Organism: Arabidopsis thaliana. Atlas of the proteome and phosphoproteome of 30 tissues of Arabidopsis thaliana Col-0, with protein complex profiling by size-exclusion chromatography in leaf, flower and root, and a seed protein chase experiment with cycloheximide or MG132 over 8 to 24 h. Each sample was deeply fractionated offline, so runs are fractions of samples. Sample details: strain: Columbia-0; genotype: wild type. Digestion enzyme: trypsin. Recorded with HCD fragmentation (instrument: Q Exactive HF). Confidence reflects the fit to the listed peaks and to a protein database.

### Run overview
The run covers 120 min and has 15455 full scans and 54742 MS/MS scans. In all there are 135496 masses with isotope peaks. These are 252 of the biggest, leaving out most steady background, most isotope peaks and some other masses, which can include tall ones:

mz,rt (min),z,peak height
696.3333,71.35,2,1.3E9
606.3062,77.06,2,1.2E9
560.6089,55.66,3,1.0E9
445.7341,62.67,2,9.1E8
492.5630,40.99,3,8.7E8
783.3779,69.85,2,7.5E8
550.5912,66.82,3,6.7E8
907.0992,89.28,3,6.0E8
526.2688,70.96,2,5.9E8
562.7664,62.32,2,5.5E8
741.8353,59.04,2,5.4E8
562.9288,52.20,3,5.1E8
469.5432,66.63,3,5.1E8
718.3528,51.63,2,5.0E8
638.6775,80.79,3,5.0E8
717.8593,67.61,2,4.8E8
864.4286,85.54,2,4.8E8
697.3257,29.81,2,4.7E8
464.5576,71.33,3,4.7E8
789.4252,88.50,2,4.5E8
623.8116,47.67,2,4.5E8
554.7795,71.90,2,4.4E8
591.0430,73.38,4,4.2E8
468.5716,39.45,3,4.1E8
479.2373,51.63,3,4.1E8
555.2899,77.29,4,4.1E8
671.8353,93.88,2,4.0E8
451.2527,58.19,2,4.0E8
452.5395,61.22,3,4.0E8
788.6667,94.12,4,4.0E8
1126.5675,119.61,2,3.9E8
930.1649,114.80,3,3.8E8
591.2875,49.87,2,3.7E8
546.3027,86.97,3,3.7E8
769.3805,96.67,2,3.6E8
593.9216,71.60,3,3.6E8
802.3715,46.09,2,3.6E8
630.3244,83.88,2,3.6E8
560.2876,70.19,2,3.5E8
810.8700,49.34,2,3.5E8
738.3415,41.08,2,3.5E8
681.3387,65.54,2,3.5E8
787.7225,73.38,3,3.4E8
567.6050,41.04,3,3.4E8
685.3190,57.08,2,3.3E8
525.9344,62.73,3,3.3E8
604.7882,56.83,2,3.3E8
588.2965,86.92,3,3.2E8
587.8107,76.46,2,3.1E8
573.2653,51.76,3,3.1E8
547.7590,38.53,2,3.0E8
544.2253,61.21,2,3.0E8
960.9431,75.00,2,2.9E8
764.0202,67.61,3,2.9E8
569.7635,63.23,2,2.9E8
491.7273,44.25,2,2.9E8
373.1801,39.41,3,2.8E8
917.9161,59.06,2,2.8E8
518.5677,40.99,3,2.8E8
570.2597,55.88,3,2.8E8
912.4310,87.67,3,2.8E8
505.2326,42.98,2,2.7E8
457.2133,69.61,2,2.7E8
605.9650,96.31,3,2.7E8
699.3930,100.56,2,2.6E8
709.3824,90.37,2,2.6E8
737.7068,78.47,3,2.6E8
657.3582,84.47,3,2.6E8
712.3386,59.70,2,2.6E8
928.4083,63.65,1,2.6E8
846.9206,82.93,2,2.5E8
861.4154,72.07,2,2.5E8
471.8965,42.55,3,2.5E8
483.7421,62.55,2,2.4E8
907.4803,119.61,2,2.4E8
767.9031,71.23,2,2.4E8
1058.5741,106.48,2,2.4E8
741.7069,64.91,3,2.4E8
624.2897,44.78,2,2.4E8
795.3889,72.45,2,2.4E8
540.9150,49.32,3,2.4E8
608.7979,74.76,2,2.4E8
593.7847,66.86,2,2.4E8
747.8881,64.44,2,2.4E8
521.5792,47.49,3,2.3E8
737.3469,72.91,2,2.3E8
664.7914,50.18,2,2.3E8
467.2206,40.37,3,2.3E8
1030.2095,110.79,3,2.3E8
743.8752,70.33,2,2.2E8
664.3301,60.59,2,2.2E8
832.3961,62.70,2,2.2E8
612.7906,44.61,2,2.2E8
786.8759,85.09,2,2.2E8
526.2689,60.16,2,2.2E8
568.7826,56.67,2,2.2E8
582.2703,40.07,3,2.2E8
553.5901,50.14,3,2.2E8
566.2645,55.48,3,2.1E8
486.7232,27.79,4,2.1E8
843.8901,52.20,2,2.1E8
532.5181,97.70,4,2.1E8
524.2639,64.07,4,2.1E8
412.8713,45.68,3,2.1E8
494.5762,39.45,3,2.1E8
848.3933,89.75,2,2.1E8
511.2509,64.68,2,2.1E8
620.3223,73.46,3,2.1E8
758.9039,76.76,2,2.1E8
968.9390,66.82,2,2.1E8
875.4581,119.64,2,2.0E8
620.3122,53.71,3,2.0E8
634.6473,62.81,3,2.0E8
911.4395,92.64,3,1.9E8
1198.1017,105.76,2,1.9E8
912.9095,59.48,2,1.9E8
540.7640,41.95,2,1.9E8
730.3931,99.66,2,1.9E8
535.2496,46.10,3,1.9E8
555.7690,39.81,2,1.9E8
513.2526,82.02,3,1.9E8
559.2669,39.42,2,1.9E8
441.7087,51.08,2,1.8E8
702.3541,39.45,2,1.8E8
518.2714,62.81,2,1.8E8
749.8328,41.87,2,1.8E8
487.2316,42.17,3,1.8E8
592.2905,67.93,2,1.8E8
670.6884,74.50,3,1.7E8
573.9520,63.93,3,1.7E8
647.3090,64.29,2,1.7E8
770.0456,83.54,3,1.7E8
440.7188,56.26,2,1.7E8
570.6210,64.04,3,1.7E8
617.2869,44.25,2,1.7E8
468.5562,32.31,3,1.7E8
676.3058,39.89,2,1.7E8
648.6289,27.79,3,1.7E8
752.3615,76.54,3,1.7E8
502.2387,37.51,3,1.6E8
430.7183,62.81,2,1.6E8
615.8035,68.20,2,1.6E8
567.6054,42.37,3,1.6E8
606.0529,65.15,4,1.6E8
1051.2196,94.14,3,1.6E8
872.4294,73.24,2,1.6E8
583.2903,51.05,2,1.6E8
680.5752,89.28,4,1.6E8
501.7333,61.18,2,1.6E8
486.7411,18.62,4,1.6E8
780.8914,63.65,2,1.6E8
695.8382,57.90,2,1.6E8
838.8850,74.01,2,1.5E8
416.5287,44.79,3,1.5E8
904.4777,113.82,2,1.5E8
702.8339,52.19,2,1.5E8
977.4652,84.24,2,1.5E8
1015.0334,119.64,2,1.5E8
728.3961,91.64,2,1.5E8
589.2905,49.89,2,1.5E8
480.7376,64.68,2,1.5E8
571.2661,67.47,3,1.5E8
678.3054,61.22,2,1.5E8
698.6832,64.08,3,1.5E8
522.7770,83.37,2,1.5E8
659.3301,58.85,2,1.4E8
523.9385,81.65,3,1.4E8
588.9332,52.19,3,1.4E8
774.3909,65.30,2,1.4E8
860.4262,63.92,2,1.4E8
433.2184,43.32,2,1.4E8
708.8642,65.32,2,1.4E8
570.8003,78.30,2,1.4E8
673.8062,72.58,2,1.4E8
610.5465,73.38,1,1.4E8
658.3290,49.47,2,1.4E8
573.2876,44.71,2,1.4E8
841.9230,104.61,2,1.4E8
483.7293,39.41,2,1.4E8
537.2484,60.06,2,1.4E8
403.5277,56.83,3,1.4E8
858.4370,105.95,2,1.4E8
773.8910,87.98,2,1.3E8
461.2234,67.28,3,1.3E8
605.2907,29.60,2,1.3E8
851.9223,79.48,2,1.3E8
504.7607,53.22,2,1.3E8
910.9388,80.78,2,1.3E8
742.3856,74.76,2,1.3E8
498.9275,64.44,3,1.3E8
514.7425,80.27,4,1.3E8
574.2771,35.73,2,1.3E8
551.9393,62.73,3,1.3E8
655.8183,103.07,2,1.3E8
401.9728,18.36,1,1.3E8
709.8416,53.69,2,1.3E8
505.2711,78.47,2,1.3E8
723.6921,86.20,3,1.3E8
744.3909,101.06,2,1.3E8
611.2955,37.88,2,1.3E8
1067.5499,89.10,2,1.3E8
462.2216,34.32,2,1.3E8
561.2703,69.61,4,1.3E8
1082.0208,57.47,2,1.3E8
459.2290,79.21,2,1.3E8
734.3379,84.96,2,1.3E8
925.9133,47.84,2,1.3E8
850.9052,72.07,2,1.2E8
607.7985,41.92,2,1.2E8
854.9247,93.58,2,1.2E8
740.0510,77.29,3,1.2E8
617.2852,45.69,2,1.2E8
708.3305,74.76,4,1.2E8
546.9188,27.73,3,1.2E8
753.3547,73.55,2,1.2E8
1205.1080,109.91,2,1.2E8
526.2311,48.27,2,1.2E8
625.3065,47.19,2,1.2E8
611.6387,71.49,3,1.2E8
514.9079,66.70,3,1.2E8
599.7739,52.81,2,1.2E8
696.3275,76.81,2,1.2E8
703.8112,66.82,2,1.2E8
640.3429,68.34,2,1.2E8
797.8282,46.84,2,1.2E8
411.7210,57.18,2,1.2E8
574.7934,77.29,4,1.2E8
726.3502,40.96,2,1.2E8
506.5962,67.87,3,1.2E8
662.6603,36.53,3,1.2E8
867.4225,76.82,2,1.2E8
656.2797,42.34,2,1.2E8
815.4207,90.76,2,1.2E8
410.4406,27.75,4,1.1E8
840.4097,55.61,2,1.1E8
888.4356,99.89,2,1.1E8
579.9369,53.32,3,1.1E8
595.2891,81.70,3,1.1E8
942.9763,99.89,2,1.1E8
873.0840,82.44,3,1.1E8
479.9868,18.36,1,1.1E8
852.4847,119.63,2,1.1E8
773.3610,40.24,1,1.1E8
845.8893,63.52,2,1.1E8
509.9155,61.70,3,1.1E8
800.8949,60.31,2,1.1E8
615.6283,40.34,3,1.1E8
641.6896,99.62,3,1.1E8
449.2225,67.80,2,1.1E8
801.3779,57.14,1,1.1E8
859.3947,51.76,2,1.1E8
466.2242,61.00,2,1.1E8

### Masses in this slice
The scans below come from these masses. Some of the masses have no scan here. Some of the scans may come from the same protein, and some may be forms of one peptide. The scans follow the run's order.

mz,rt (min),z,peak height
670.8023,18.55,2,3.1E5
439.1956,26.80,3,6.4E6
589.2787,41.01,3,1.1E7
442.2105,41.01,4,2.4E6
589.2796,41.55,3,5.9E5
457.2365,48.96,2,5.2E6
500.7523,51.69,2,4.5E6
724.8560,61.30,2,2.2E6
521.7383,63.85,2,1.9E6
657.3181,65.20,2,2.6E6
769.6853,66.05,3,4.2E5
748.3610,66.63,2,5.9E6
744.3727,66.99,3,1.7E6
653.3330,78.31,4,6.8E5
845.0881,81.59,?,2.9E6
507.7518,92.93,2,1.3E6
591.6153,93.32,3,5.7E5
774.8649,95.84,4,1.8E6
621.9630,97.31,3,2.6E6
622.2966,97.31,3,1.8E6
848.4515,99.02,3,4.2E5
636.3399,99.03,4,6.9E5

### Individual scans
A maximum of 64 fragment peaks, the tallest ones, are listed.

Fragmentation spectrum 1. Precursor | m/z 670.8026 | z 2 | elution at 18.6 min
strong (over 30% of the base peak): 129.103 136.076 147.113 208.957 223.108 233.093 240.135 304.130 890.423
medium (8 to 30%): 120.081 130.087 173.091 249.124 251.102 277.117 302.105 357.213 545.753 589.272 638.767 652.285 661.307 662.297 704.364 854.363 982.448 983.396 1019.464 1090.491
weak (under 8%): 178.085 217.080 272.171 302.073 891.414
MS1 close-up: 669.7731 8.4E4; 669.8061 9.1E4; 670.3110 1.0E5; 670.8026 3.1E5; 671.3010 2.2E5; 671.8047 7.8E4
Fragment ions:
y1: 147.113
y6: 704.364
y8: 890.423
y9: 1019.464
y10: 1090.491
y10^2: 545.753
y11^2: 589.272
b2: 251.102
y1-H2O: 129.103
y1-NH3: 130.087
b2-H2O: 233.093
b3-H2O: 304.130
a2: 223.108
imm. Y: 136.076
Leading candidate: YSAEGENEDAKK
Certainty: 0.99
Source protein: Fructose-bisphosphate aldolase 3, chloroplastic (FBA3, Q9ZU52)

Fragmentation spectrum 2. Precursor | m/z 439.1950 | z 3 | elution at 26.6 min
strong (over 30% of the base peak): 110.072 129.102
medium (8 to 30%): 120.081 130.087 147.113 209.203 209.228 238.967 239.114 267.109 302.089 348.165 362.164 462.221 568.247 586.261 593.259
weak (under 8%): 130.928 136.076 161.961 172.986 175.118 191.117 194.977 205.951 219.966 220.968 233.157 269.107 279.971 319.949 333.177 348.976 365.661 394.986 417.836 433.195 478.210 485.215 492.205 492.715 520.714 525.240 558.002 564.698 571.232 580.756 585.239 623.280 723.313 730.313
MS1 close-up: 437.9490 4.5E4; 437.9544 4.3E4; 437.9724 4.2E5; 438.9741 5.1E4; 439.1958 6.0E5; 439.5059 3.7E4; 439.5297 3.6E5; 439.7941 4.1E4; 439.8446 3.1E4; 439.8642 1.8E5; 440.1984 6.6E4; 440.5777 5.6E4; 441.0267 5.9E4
Fragment ions:
y1: 147.113
y3: 333.177
y4: 462.221
y5: 593.259
y6: 730.313
y6^2: 365.661
y9^2: 525.240
b2: 267.109
b4: 485.215
b5: 586.261
b6: 723.313
b6^2: 362.164
b8^2: 492.205
b9^2: 520.714
b10^2: 585.239
y1-H2O: 129.102
y1-NH3: 130.087
y10-H2O^2: 580.756
b5-H2O: 568.247
a2: 239.114
p-H2O^3: 433.195
int(HM): 269.107
imm. H: 110.072
imm. F: 120.081
Leading candidate: HEAFTHMEGEK
Certainty: 0.99
Source protein: Pantothenate kinase 2 (PANK2, Q8L5Y9)

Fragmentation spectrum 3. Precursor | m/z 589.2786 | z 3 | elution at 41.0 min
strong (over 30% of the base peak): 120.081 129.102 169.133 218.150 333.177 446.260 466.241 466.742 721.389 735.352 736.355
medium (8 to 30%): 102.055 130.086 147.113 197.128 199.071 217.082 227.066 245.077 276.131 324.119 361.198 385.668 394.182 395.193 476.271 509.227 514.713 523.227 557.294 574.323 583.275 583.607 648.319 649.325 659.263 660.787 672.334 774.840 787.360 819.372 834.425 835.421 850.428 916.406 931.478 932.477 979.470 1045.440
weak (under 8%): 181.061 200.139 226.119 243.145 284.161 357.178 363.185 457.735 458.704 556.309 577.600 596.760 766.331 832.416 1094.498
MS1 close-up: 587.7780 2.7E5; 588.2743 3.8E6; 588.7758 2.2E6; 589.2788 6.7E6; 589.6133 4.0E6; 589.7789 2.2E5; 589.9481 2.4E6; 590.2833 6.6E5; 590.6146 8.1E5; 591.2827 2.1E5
Fragment ions:
y1: 147.113
y2: 218.150
y3: 333.177
y4: 446.260
y5: 574.323
y6: 721.389
y6^2: 361.198
y7: 850.428
y8: 979.470
y9: 1094.498
y14^2: 819.372
b2: 243.145
b6: 672.334
b7: 787.360
b7^2: 394.182
b8: 916.406
b8^2: 458.704
b9: 1045.440
b9^2: 523.227
b10^2: 596.760
b11^2: 660.787
b13^2: 774.840
y1-H2O: 129.102
y1-NH3: 130.086
y2-H2O: 200.139
y5-H2O: 556.309
y5-NH3: 557.294
y7-H2O: 832.416
b2-NH3: 226.119
b7-NH3^2: 385.668
b9-NH3^2: 514.713
b13-NH3^2: 766.331
p-H2O^3: 583.275
p-NH3^3: 583.607
int(ED-CO): 217.082
int(ED-H2O): 227.066
int(ED): 245.077
int(QID): 357.178
imm. E: 102.055
imm. F: 120.081
Leading candidate: KNKDGEDEEFQIDAK
Certainty: 0.99
Source protein: Guanine nucleotide-binding protein-like NSN1 (NSN1, Q9M8Z5)

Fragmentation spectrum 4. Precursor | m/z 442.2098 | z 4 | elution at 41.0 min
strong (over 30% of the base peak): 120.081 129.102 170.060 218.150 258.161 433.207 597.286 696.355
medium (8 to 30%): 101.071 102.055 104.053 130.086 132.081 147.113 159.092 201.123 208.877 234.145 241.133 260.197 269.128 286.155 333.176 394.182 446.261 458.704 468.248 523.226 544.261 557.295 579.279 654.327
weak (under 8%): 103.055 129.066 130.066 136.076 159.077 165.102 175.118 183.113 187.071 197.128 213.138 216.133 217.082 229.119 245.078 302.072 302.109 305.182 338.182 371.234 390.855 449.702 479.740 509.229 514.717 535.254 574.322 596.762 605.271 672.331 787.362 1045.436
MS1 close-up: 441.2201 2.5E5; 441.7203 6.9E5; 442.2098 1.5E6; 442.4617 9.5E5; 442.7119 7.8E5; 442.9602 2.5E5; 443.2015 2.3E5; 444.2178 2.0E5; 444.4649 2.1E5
The same neutral mass as scan 3, at another charge and at about the same time. Shared peaks include scan 3's b9, b9^2, b10^2, y1, y2, y3, y4 and y5.
Fragment ions:
y1: 147.113
y2: 218.150
y3: 333.176
y4: 446.261
y5: 574.322
b6: 672.331
b7: 787.362
b7^2: 394.182
b8^2: 458.704
b9: 1045.436
b9^2: 523.226
b10^2: 596.762
y1-H2O: 129.102
y1-NH3: 130.086
y2-NH3: 201.123
y5-NH3: 557.295
b6-H2O: 654.327
b8-H2O^2: 449.702
b9-NH3^2: 514.717
int(GE-CO): 159.077
int(GE): 187.071
int(ED-CO): 217.082
int(ID): 229.119
int(ED): 245.078
imm. Q: 101.071
imm. E: 102.055
imm. F: 120.081
Leading candidate: KNKDGEDEEFQIDAK
Certainty: 0.99
Source protein: Guanine nucleotide-binding protein-like NSN1 (NSN1, Q9M8Z5)

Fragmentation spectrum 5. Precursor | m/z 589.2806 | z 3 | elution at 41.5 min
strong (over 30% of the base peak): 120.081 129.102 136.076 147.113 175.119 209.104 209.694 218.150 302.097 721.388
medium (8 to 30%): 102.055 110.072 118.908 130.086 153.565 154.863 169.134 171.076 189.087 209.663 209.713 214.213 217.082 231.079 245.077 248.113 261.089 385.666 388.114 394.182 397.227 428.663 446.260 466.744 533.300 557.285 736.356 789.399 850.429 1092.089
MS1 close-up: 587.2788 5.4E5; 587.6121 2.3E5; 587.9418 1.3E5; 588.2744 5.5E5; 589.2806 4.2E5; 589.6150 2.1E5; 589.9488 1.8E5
Same precursor as scan 3. Shared peaks include scan 3's b7^2, y1, y2, y4, y6 and y7.
Fragment ions:
y1: 147.113
y2: 218.150
y4: 446.260
y6: 721.388
y7: 850.429
b7^2: 394.182
y1-H2O: 129.102
y1-NH3: 130.086
b7-NH3^2: 385.666
int(DGE): 302.097
imm. E: 102.055
imm. F: 120.081
Leading candidate: KNKDGEDEEFQIDAK
Certainty: 0.90
Source protein: Guanine nucleotide-binding protein-like NSN1 (NSN1, Q9M8Z5)

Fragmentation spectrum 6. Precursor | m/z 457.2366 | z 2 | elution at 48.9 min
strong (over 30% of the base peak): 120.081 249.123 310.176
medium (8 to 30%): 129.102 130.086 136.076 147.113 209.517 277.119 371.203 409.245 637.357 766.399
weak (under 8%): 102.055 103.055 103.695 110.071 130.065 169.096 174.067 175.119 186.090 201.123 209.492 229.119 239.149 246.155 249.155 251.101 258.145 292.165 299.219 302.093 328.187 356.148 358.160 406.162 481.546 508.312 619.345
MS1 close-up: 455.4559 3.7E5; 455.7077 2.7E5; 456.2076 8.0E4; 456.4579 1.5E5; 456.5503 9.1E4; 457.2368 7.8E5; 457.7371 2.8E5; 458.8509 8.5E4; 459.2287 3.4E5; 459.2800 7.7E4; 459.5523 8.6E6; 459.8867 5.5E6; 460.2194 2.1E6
Fragment ions:
y1: 147.113
y2: 310.176
y3: 409.245
y4: 508.312
y5: 637.357
y6: 766.399
b2: 277.119
b3: 406.162
y1-H2O: 129.102
y1-NH3: 130.086
y2-H2O: 292.165
y5-H2O: 619.345
a2: 249.123
int(EV-CO): 201.123
int(EV): 229.119
int(EVV): 328.187
int(EEV): 358.160
imm. E: 102.055
imm. F: 120.081
imm. Y: 136.076
Leading candidate: FEEVVYK
Certainty: 0.99
Source protein: ABC transporter G family member 14 (ABCG14, Q9C6W5)

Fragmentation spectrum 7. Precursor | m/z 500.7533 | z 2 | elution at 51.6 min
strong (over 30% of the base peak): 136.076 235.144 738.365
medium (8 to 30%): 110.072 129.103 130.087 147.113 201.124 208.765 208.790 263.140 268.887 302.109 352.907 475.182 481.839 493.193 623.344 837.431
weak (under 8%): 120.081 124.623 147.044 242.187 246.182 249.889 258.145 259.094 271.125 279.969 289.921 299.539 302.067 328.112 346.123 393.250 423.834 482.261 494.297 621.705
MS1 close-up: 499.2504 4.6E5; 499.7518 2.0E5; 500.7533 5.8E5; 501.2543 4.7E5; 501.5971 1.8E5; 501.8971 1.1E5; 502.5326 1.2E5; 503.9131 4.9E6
Fragment ions:
y1: 147.113
y2: 246.182
y3: 393.250
y4: 494.297
y5: 623.344
y6: 738.365
y7: 837.431
b2: 263.140
y1-H2O: 129.103
y1-NH3: 130.087
a2: 235.144
int(DET-H2O): 328.112
int(DET): 346.123
int(DETF): 493.193
imm. F: 120.081
imm. Y: 136.076
Leading candidate: YVDETFVK
Certainty: 0.99
Source protein: Glutathione S-transferase L1 (GSTL1, Q6NLB0)

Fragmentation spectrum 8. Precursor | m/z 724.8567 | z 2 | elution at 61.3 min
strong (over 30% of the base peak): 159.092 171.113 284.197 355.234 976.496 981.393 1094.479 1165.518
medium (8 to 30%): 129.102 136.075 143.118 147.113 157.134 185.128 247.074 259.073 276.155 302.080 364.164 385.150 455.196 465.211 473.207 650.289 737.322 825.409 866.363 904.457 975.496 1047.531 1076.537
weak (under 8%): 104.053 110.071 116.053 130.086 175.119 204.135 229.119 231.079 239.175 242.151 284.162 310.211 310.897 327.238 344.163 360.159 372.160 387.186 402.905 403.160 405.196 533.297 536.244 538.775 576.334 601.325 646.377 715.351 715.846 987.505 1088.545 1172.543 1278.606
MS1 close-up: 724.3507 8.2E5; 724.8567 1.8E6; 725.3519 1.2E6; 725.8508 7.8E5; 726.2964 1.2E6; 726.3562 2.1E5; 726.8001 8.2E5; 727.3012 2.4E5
Fragment ions:
y1: 147.113
y2: 204.135
y3: 364.164
y4: 465.211
y5: 536.244
y6: 650.289
y7: 737.322
y8: 866.363
y9: 981.393
y10: 1094.479
y11: 1165.518
y12: 1278.606
b2: 171.113
b3: 284.197
b4: 355.234
y1-H2O: 129.102
y1-NH3: 130.086
y7-H2O^2: 360.159
a2: 143.118
a4: 327.238
p-H2O^2: 715.846
int(LA-CO): 157.134
int(LA): 185.128
int(ID): 229.119
Leading candidate: GILAIDESNATC(cam)GK
Certainty: 0.99
Source protein: Fructose-bisphosphate aldolase 3, chloroplastic (FBA3, Q9ZU52)

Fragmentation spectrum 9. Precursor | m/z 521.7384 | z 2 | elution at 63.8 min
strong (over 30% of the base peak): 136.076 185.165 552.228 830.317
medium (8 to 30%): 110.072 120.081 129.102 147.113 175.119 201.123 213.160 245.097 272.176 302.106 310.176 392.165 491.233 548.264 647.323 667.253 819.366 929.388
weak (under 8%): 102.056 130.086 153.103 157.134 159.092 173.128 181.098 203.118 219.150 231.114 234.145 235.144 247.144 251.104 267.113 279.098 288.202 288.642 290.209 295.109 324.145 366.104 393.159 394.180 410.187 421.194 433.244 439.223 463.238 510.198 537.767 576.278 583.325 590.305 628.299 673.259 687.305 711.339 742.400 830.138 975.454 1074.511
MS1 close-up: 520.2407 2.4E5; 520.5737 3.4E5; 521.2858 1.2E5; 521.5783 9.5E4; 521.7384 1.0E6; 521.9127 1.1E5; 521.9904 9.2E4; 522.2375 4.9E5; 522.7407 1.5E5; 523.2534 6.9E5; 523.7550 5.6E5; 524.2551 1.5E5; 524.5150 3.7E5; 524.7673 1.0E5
Fragment ions:
y1: 175.119
y4: 552.228
y5: 667.253
y6: 830.317
y7: 929.388
b2: 213.160
a2: 185.165
int(YD-CO): 251.104
int(YD): 279.098
imm. Y: 136.076
Leading candidate: LVYDMMDR
Certainty: 0.99
Source protein: Pentatricopeptide repeat-containing protein At1g71210, mitochondrial (At1g71210, Q8GZA6)

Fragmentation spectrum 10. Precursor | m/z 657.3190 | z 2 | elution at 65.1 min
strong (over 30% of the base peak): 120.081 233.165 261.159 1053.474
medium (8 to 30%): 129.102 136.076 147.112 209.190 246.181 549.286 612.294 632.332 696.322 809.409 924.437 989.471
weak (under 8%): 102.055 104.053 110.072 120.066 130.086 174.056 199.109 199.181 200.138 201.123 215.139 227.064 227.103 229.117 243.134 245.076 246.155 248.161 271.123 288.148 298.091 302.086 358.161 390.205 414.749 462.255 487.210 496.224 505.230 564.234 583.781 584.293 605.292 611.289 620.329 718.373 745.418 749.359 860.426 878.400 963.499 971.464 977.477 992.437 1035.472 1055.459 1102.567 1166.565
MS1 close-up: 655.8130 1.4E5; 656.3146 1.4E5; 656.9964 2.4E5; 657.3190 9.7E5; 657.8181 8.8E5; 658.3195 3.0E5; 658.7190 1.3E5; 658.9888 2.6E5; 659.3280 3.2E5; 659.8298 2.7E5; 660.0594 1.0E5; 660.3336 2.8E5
Fragment ions:
y1: 147.112
y2: 246.181
y4: 462.255
y5: 549.286
y6: 696.322
y7: 809.409
y8: 924.437
y9: 1053.474
y10: 1166.565
y10^2: 583.781
b2: 261.159
b3: 390.205
b4: 505.230
y1-H2O: 129.102
y1-NH3: 130.086
y9-CH4SO: 989.471
y9-H2O: 1035.472
y10-CH4SO: 1102.567
a2: 233.165
int(DL-CO): 201.123
int(LE-CO): 215.139
int(ED-H2O): 227.064
int(DL): 229.117
int(LE): 243.134
int(ED): 245.076
int(LED): 358.161
imm. E: 102.055
imm. M: 104.053
imm. F: 120.081
Leading candidate: FLEDLM(ox)SSEVK
Certainty: 0.99
Source protein: Bifunctional TENA-E protein (TENA_E, Q9ASY9)

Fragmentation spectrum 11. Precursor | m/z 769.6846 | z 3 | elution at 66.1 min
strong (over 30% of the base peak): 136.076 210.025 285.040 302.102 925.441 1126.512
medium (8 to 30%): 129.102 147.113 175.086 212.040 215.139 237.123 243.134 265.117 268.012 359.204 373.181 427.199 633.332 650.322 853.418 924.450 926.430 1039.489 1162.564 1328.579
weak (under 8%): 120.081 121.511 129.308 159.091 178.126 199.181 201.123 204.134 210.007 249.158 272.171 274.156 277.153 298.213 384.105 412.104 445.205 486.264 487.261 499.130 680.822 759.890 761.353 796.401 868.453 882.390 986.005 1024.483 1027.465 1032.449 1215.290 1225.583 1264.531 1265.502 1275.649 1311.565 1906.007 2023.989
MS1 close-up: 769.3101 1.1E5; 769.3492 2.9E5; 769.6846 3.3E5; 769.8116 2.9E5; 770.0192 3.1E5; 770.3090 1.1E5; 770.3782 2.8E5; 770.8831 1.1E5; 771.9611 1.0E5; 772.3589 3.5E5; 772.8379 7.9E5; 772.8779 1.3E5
Fragment ions: no assignments
Leading candidate: no reliable match

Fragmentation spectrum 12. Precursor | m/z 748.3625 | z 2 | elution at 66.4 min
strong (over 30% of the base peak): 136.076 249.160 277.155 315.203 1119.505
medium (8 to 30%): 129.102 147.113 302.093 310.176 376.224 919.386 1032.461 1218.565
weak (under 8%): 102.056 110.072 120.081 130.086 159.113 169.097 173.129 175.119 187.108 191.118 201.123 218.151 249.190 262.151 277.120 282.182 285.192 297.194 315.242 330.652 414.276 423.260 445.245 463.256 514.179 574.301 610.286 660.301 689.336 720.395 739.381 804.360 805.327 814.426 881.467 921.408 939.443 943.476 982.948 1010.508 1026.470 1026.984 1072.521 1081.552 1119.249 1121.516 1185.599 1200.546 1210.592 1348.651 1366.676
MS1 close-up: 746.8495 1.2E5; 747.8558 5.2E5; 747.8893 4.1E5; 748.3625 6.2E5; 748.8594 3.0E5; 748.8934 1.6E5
Fragment ions: no assignments
Leading candidate: unknown
Several fragments fit a peptide of similar m/z: KGVEAESIEELYK, 2+, precursor 747.89. Ions: y1 147.113, b3 285.192, y2 310.176, y3 423.260, b8 814.426, y7 881.467, b9 943.476, y8 1010.508, b10 1072.521, b11 1185.599, y12 1366.676

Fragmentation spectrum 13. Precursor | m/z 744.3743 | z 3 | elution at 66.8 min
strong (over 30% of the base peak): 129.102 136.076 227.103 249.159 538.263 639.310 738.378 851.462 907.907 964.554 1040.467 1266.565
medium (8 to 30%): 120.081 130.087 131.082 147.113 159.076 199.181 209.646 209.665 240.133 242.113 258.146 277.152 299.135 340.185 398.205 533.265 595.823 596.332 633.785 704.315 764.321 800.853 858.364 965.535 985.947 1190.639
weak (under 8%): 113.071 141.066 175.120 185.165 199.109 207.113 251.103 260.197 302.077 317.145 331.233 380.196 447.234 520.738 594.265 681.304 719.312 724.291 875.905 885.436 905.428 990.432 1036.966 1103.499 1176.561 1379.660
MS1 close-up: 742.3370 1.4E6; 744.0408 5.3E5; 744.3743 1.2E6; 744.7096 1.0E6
Fragment ions:
y1: 147.113
y5: 538.263
y6: 639.310
y7: 738.378
y8: 851.462
y9: 964.554
y11: 1190.639
y11^2: 595.823
b2: 277.152
b8: 1040.467
b8^2: 520.738
b10: 1266.565
b10^2: 633.785
b11: 1379.660
y1-H2O: 129.102
y1-NH3: 130.087
a2: 249.159
int(TG-CO): 131.082
int(TG-H2O): 141.066
int(TG): 159.076
int(PE-CO): 199.109
int(PE): 227.103
int(KE-H2O): 240.133
int(KE): 258.146
int(PEI): 340.185
imm. Y: 136.076
Leading candidate: YIKENYNDPEIIVTGNGYK with an M+1 precursor
Certainty: 0.90
Source protein: Probable inactive beta-glucosidase 25 (BGLU25, O82772)

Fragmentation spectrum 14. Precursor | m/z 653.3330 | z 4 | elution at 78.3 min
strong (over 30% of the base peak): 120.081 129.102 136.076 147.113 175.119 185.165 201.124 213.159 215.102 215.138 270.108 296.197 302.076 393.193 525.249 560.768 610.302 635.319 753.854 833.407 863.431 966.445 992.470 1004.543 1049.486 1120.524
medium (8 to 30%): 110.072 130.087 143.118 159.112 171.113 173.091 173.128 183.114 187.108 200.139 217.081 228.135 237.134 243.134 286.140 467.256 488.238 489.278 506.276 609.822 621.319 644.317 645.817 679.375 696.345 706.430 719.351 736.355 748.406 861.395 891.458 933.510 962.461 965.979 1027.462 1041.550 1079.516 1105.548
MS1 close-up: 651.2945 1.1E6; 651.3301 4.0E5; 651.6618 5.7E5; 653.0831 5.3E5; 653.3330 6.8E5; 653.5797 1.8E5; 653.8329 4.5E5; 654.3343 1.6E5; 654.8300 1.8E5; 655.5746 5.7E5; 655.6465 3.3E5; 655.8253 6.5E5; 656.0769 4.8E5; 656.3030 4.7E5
Fragment ions:
y1: 175.119
y4: 489.278
y8: 833.407
y9: 962.461
y10: 1049.486
y10^2: 525.249
y11: 1120.524
y11^2: 560.768
y12^2: 610.302
y13^2: 645.817
y14^2: 696.345
y15^2: 753.854
y19^2: 965.979
y19^3: 644.317
b2: 213.159
b6: 679.375
b8: 891.458
b9: 1004.543
b11^2: 609.822
a2: 185.165
imm. H: 110.072
Leading candidate: VLSEHLPDLVDTAVASEGGTEDAKR with an M+1 precursor
Certainty: 0.99
Source protein: Pantothenate kinase 2 (PANK2, Q8L5Y9)

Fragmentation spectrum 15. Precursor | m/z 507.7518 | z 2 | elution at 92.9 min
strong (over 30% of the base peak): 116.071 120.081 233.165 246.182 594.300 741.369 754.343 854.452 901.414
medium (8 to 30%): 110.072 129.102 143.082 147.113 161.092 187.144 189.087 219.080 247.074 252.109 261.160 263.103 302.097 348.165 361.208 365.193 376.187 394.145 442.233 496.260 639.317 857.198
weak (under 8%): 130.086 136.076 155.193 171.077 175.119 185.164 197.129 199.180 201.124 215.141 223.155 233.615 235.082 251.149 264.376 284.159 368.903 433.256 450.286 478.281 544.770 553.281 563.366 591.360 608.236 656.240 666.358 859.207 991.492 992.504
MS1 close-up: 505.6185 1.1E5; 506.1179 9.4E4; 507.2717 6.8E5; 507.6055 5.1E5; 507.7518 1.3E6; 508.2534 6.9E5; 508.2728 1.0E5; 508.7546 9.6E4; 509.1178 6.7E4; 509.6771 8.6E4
Fragment ions:
y1: 147.113
y2: 246.182
y3: 361.208
y5: 639.317
y6: 754.343
y7: 901.414
b2: 261.160
b3: 376.187
y1-H2O: 129.102
y1-NH3: 130.086
a2: 233.165
int(DM-CO): 219.080
int(DM): 247.074
int(FD): 263.103
int(FDM): 394.145
imm. F: 120.081
Leading candidate: IFDMFDVK
Certainty: 0.99
Source protein: Calcineurin B-like protein 1 (CBL1, O81445)

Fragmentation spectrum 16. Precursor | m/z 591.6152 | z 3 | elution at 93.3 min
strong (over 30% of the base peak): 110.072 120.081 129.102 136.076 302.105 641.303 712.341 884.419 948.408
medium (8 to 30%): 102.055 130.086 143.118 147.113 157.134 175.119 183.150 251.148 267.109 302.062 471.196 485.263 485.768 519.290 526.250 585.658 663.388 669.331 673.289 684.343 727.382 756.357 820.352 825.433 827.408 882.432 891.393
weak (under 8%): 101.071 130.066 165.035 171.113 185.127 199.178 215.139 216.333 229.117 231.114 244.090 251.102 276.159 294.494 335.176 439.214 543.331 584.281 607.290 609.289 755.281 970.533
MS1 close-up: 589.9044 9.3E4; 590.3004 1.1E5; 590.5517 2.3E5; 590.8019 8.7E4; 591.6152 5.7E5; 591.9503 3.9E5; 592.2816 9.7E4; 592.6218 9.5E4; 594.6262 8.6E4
Fragment ions:
y1: 147.113
y2: 276.159
y3: 439.214
y4: 526.250
y5: 673.289
y6: 820.352
y7: 891.393
y8: 948.408
b2: 267.109
b4: 471.196
b5: 584.281
b6: 641.303
b7: 712.341
b8: 825.433
b9: 882.432
y1-H2O: 129.102
y1-NH3: 130.086
y2-NH3^2: 130.066
y5-CH4SO: 609.289
y6-CH4SO: 756.357
y8-CH4SO: 884.419
a7: 684.343
int(LG-CO): 143.118
int(AL-CO): 157.134
int(LG): 171.113
int(AL): 185.127
int(SY): 251.102
imm. E: 102.055
imm. H: 110.072
imm. F: 120.081
imm. Y: 136.076
Leading candidate: HEGFLGALGAFM(ox)SYEK
Certainty: 0.99
Source protein: Pantothenate kinase 2 (PANK2, Q8L5Y9)

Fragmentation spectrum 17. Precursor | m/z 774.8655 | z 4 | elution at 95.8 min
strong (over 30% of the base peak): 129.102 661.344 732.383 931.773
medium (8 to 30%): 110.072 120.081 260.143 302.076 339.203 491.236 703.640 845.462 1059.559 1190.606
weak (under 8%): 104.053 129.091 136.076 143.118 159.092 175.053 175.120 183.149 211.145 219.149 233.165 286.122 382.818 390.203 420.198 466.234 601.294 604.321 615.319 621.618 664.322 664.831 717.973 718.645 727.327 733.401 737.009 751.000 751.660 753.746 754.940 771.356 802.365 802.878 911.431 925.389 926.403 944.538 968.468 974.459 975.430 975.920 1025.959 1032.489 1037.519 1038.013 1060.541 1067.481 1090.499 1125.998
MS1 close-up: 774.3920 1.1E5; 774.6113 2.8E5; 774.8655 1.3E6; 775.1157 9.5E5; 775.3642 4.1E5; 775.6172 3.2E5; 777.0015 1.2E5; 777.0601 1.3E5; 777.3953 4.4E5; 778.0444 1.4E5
Fragment ions: no assignments
Leading candidate: not identified

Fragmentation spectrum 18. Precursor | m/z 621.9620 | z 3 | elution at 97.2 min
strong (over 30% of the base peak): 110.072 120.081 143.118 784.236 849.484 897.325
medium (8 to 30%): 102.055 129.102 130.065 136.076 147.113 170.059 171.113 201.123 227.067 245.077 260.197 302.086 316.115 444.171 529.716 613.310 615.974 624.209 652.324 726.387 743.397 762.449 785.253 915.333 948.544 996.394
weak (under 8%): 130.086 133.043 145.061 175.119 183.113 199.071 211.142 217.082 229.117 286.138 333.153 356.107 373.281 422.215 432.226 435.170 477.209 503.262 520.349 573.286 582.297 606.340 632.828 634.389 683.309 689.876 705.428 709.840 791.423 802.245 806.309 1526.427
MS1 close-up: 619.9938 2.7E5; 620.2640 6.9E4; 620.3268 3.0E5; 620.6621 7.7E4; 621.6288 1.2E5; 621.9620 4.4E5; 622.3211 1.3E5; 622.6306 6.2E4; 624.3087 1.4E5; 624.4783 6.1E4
Fragment ions:
y1: 147.113
y2: 260.197
y3: 373.281
y4: 520.349
y5: 634.389
y6: 705.428
y7: 762.449
y8: 849.484
y9: 948.544
b2: 245.077
b6: 802.245
b7: 915.333
y1-H2O: 129.102
y1-NH3: 130.086
b2-H2O: 227.067
b3-H2O: 356.107
b5-H2O: 624.209
b6-H2O: 784.236
b7-H2O: 897.325
b8-H2O: 996.394
a1: 102.055
a2: 217.082
int(SG): 145.061
int(ANF): 333.153
imm. H: 110.072
imm. F: 120.081
imm. C(cam): 133.043
Leading candidate: EDEMHC(cam)LVSGANFLLK with an M+1 precursor
Certainty: 0.99
Source protein: Pantothenate kinase 2 (PANK2, Q8L5Y9)

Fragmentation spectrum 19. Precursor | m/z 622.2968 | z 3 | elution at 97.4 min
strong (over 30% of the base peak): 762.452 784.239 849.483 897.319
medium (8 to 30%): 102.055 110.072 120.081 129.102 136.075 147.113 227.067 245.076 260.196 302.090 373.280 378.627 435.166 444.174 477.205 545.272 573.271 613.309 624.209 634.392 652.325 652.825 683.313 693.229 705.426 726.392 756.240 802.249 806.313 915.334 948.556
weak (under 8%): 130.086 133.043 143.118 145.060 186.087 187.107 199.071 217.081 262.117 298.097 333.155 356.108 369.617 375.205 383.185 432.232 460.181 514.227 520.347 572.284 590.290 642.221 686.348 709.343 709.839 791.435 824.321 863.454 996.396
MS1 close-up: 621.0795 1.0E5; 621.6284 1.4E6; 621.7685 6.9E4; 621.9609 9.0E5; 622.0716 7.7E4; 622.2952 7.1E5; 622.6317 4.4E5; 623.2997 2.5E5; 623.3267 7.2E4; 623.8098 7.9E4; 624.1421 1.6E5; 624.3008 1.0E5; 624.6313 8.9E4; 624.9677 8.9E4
Fragment ions:
y1: 147.113
y2: 260.196
y3: 373.280
y4: 520.347
y5: 634.392
y6: 705.426
y7: 762.452
y8: 849.483
y9: 948.556
b2: 245.076
b5: 642.221
b6: 802.249
b7: 915.334
y1-H2O: 129.102
y1-NH3: 130.086
b2-H2O: 227.067
b3-H2O: 356.108
b5-H2O: 624.209
b6-H2O: 784.239
b7-H2O: 897.319
b8-H2O: 996.396
a1: 102.055
a2: 217.081
int(SG): 145.060
int(AN): 186.087
int(VS): 187.107
int(NF): 262.117
int(HC(cam)): 298.097
int(ANF): 333.155
int(NFL): 375.205
imm. H: 110.072
imm. F: 120.081
imm. C(cam): 133.043
Leading candidate: EDEMHC(cam)LVSGANFLLK with an M+2 precursor
Certainty: 0.99
Source protein: Pantothenate kinase 2 (PANK2, Q8L5Y9)

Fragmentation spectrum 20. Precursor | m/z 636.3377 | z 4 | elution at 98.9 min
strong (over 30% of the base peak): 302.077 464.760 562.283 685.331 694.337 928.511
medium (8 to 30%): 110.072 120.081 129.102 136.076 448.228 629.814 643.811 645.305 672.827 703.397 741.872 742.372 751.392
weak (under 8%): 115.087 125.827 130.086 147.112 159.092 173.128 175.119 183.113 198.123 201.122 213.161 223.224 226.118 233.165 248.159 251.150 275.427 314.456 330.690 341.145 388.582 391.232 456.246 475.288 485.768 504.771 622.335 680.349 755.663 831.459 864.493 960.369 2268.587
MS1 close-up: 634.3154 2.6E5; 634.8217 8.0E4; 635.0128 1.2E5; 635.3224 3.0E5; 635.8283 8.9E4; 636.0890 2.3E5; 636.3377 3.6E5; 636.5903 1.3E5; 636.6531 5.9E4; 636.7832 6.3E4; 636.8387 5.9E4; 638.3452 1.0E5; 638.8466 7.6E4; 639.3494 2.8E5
Fragment ions:
y1: 147.112
y2: 248.159
y4: 475.288
y6: 703.397
y7: 831.459
y8: 928.511
y8^2: 464.760
b3^2: 201.122
b5: 645.305
b7^2: 448.228
b8^2: 504.771
b9^2: 562.283
b10^2: 643.811
b11^2: 694.337
y1-H2O: 129.102
y1-NH3: 130.086
y8-NH3^2: 456.246
b11-H2O^2: 685.331
b12-H2O^2: 741.872
b12-NH3^2: 742.372
int(PQ-CO): 198.123
int(PQ): 226.118
int(LH): 251.150
int(PQD): 341.145
imm. H: 110.072
imm. Y: 136.076
Leading candidate: RMLEDLHIDYTLLPQDINLTK with an M+1 precursor
Certainty: 0.99
Source protein: Mechanosensitive ion channel protein 10 (MSL10, Q9LYG9)

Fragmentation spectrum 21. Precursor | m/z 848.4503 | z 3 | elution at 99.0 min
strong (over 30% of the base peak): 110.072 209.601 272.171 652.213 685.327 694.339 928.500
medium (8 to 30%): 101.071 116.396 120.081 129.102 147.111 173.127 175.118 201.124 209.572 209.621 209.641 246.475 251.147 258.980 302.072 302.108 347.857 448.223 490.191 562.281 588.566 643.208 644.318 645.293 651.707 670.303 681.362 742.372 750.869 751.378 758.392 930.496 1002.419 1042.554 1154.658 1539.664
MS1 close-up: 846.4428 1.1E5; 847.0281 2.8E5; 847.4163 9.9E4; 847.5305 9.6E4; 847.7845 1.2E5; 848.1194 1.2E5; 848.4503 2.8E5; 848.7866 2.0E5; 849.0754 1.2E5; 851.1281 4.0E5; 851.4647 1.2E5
Fragment ions:
y1: 147.111
y8: 928.500
y10: 1154.658
b3^2: 201.124
b5: 645.293
b6: 758.392
b7^2: 448.223
b9^2: 562.281
b11^2: 694.339
b12^2: 750.869
y1-H2O: 129.102
b11-H2O^2: 685.327
b12-NH3^2: 742.372
imm. Q: 101.071
imm. H: 110.072
b12^2 13C: 751.378
Leading candidate: RMLEDLHIDYTLLPQDINLTK with an M+2 precursor
Certainty: 0.90
Source protein: Mechanosensitive ion channel protein 10 (MSL10, Q9LYG9)

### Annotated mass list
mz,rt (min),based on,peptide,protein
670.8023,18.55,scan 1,YSAEGENEDAKK,FBA3
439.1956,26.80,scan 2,HEAFTHMEGEK,PANK2
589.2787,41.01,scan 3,KNKDGEDEEFQIDAK,NSN1
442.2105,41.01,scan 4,KNKDGEDEEFQIDAK,NSN1
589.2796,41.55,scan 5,KNKDGEDEEFQIDAK,NSN1
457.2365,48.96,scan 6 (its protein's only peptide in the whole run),FEEVVYK,ABCG14 (rests on one peptide)
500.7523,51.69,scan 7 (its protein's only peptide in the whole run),YVDETFVK,GSTL1 (rests on one peptide)
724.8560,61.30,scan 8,GILAIDESNATC(cam)GK,FBA3
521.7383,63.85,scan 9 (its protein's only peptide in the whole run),LVYDMMDR,At1g71210 (rests on one peptide)
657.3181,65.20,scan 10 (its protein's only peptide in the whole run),FLEDLM(ox)SSEVK,TENA_E (rests on one peptide)
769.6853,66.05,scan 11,unassigned,-
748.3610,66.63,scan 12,unassigned,-
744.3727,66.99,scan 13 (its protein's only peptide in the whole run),YIKENYNDPEIIVTGNGYK with an M+1 precursor,BGLU25 (rests on one peptide)
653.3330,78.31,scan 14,VLSEHLPDLVDTAVASEGGTEDAKR with an M+1 precursor,PANK2
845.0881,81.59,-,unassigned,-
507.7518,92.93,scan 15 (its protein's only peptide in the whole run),IFDMFDVK,CBL1 (rests on one peptide)
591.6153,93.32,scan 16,HEGFLGALGAFM(ox)SYEK,PANK2
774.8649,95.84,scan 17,unassigned,-
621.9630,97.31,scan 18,EDEMHC(cam)LVSGANFLLK with an M+1 precursor,PANK2
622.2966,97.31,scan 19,EDEMHC(cam)LVSGANFLLK with an M+2 precursor,PANK2
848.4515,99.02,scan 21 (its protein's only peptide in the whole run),RMLEDLHIDYTLLPQDINLTK with an M+2 precursor,MSL10 (rests on one peptide)
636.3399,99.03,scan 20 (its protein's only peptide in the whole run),RMLEDLHIDYTLLPQDINLTK with an M+1 precursor,MSL10 (rests on one peptide)

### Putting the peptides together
- Scans 1 and 8: 2 peptides of Fructose-bisphosphate aldolase 3, chloroplastic (FBA3, Q9ZU52). These scans cover residues 61-74 and 371-382 of its 391 residues.
- Scans 2, 14, 16, 18 and 19: 4 peptides of Pantothenate kinase 2 (PANK2, Q8L5Y9). These scans cover residues 199-214, 218-228, 411-426 and 553-577 of its 901 residues.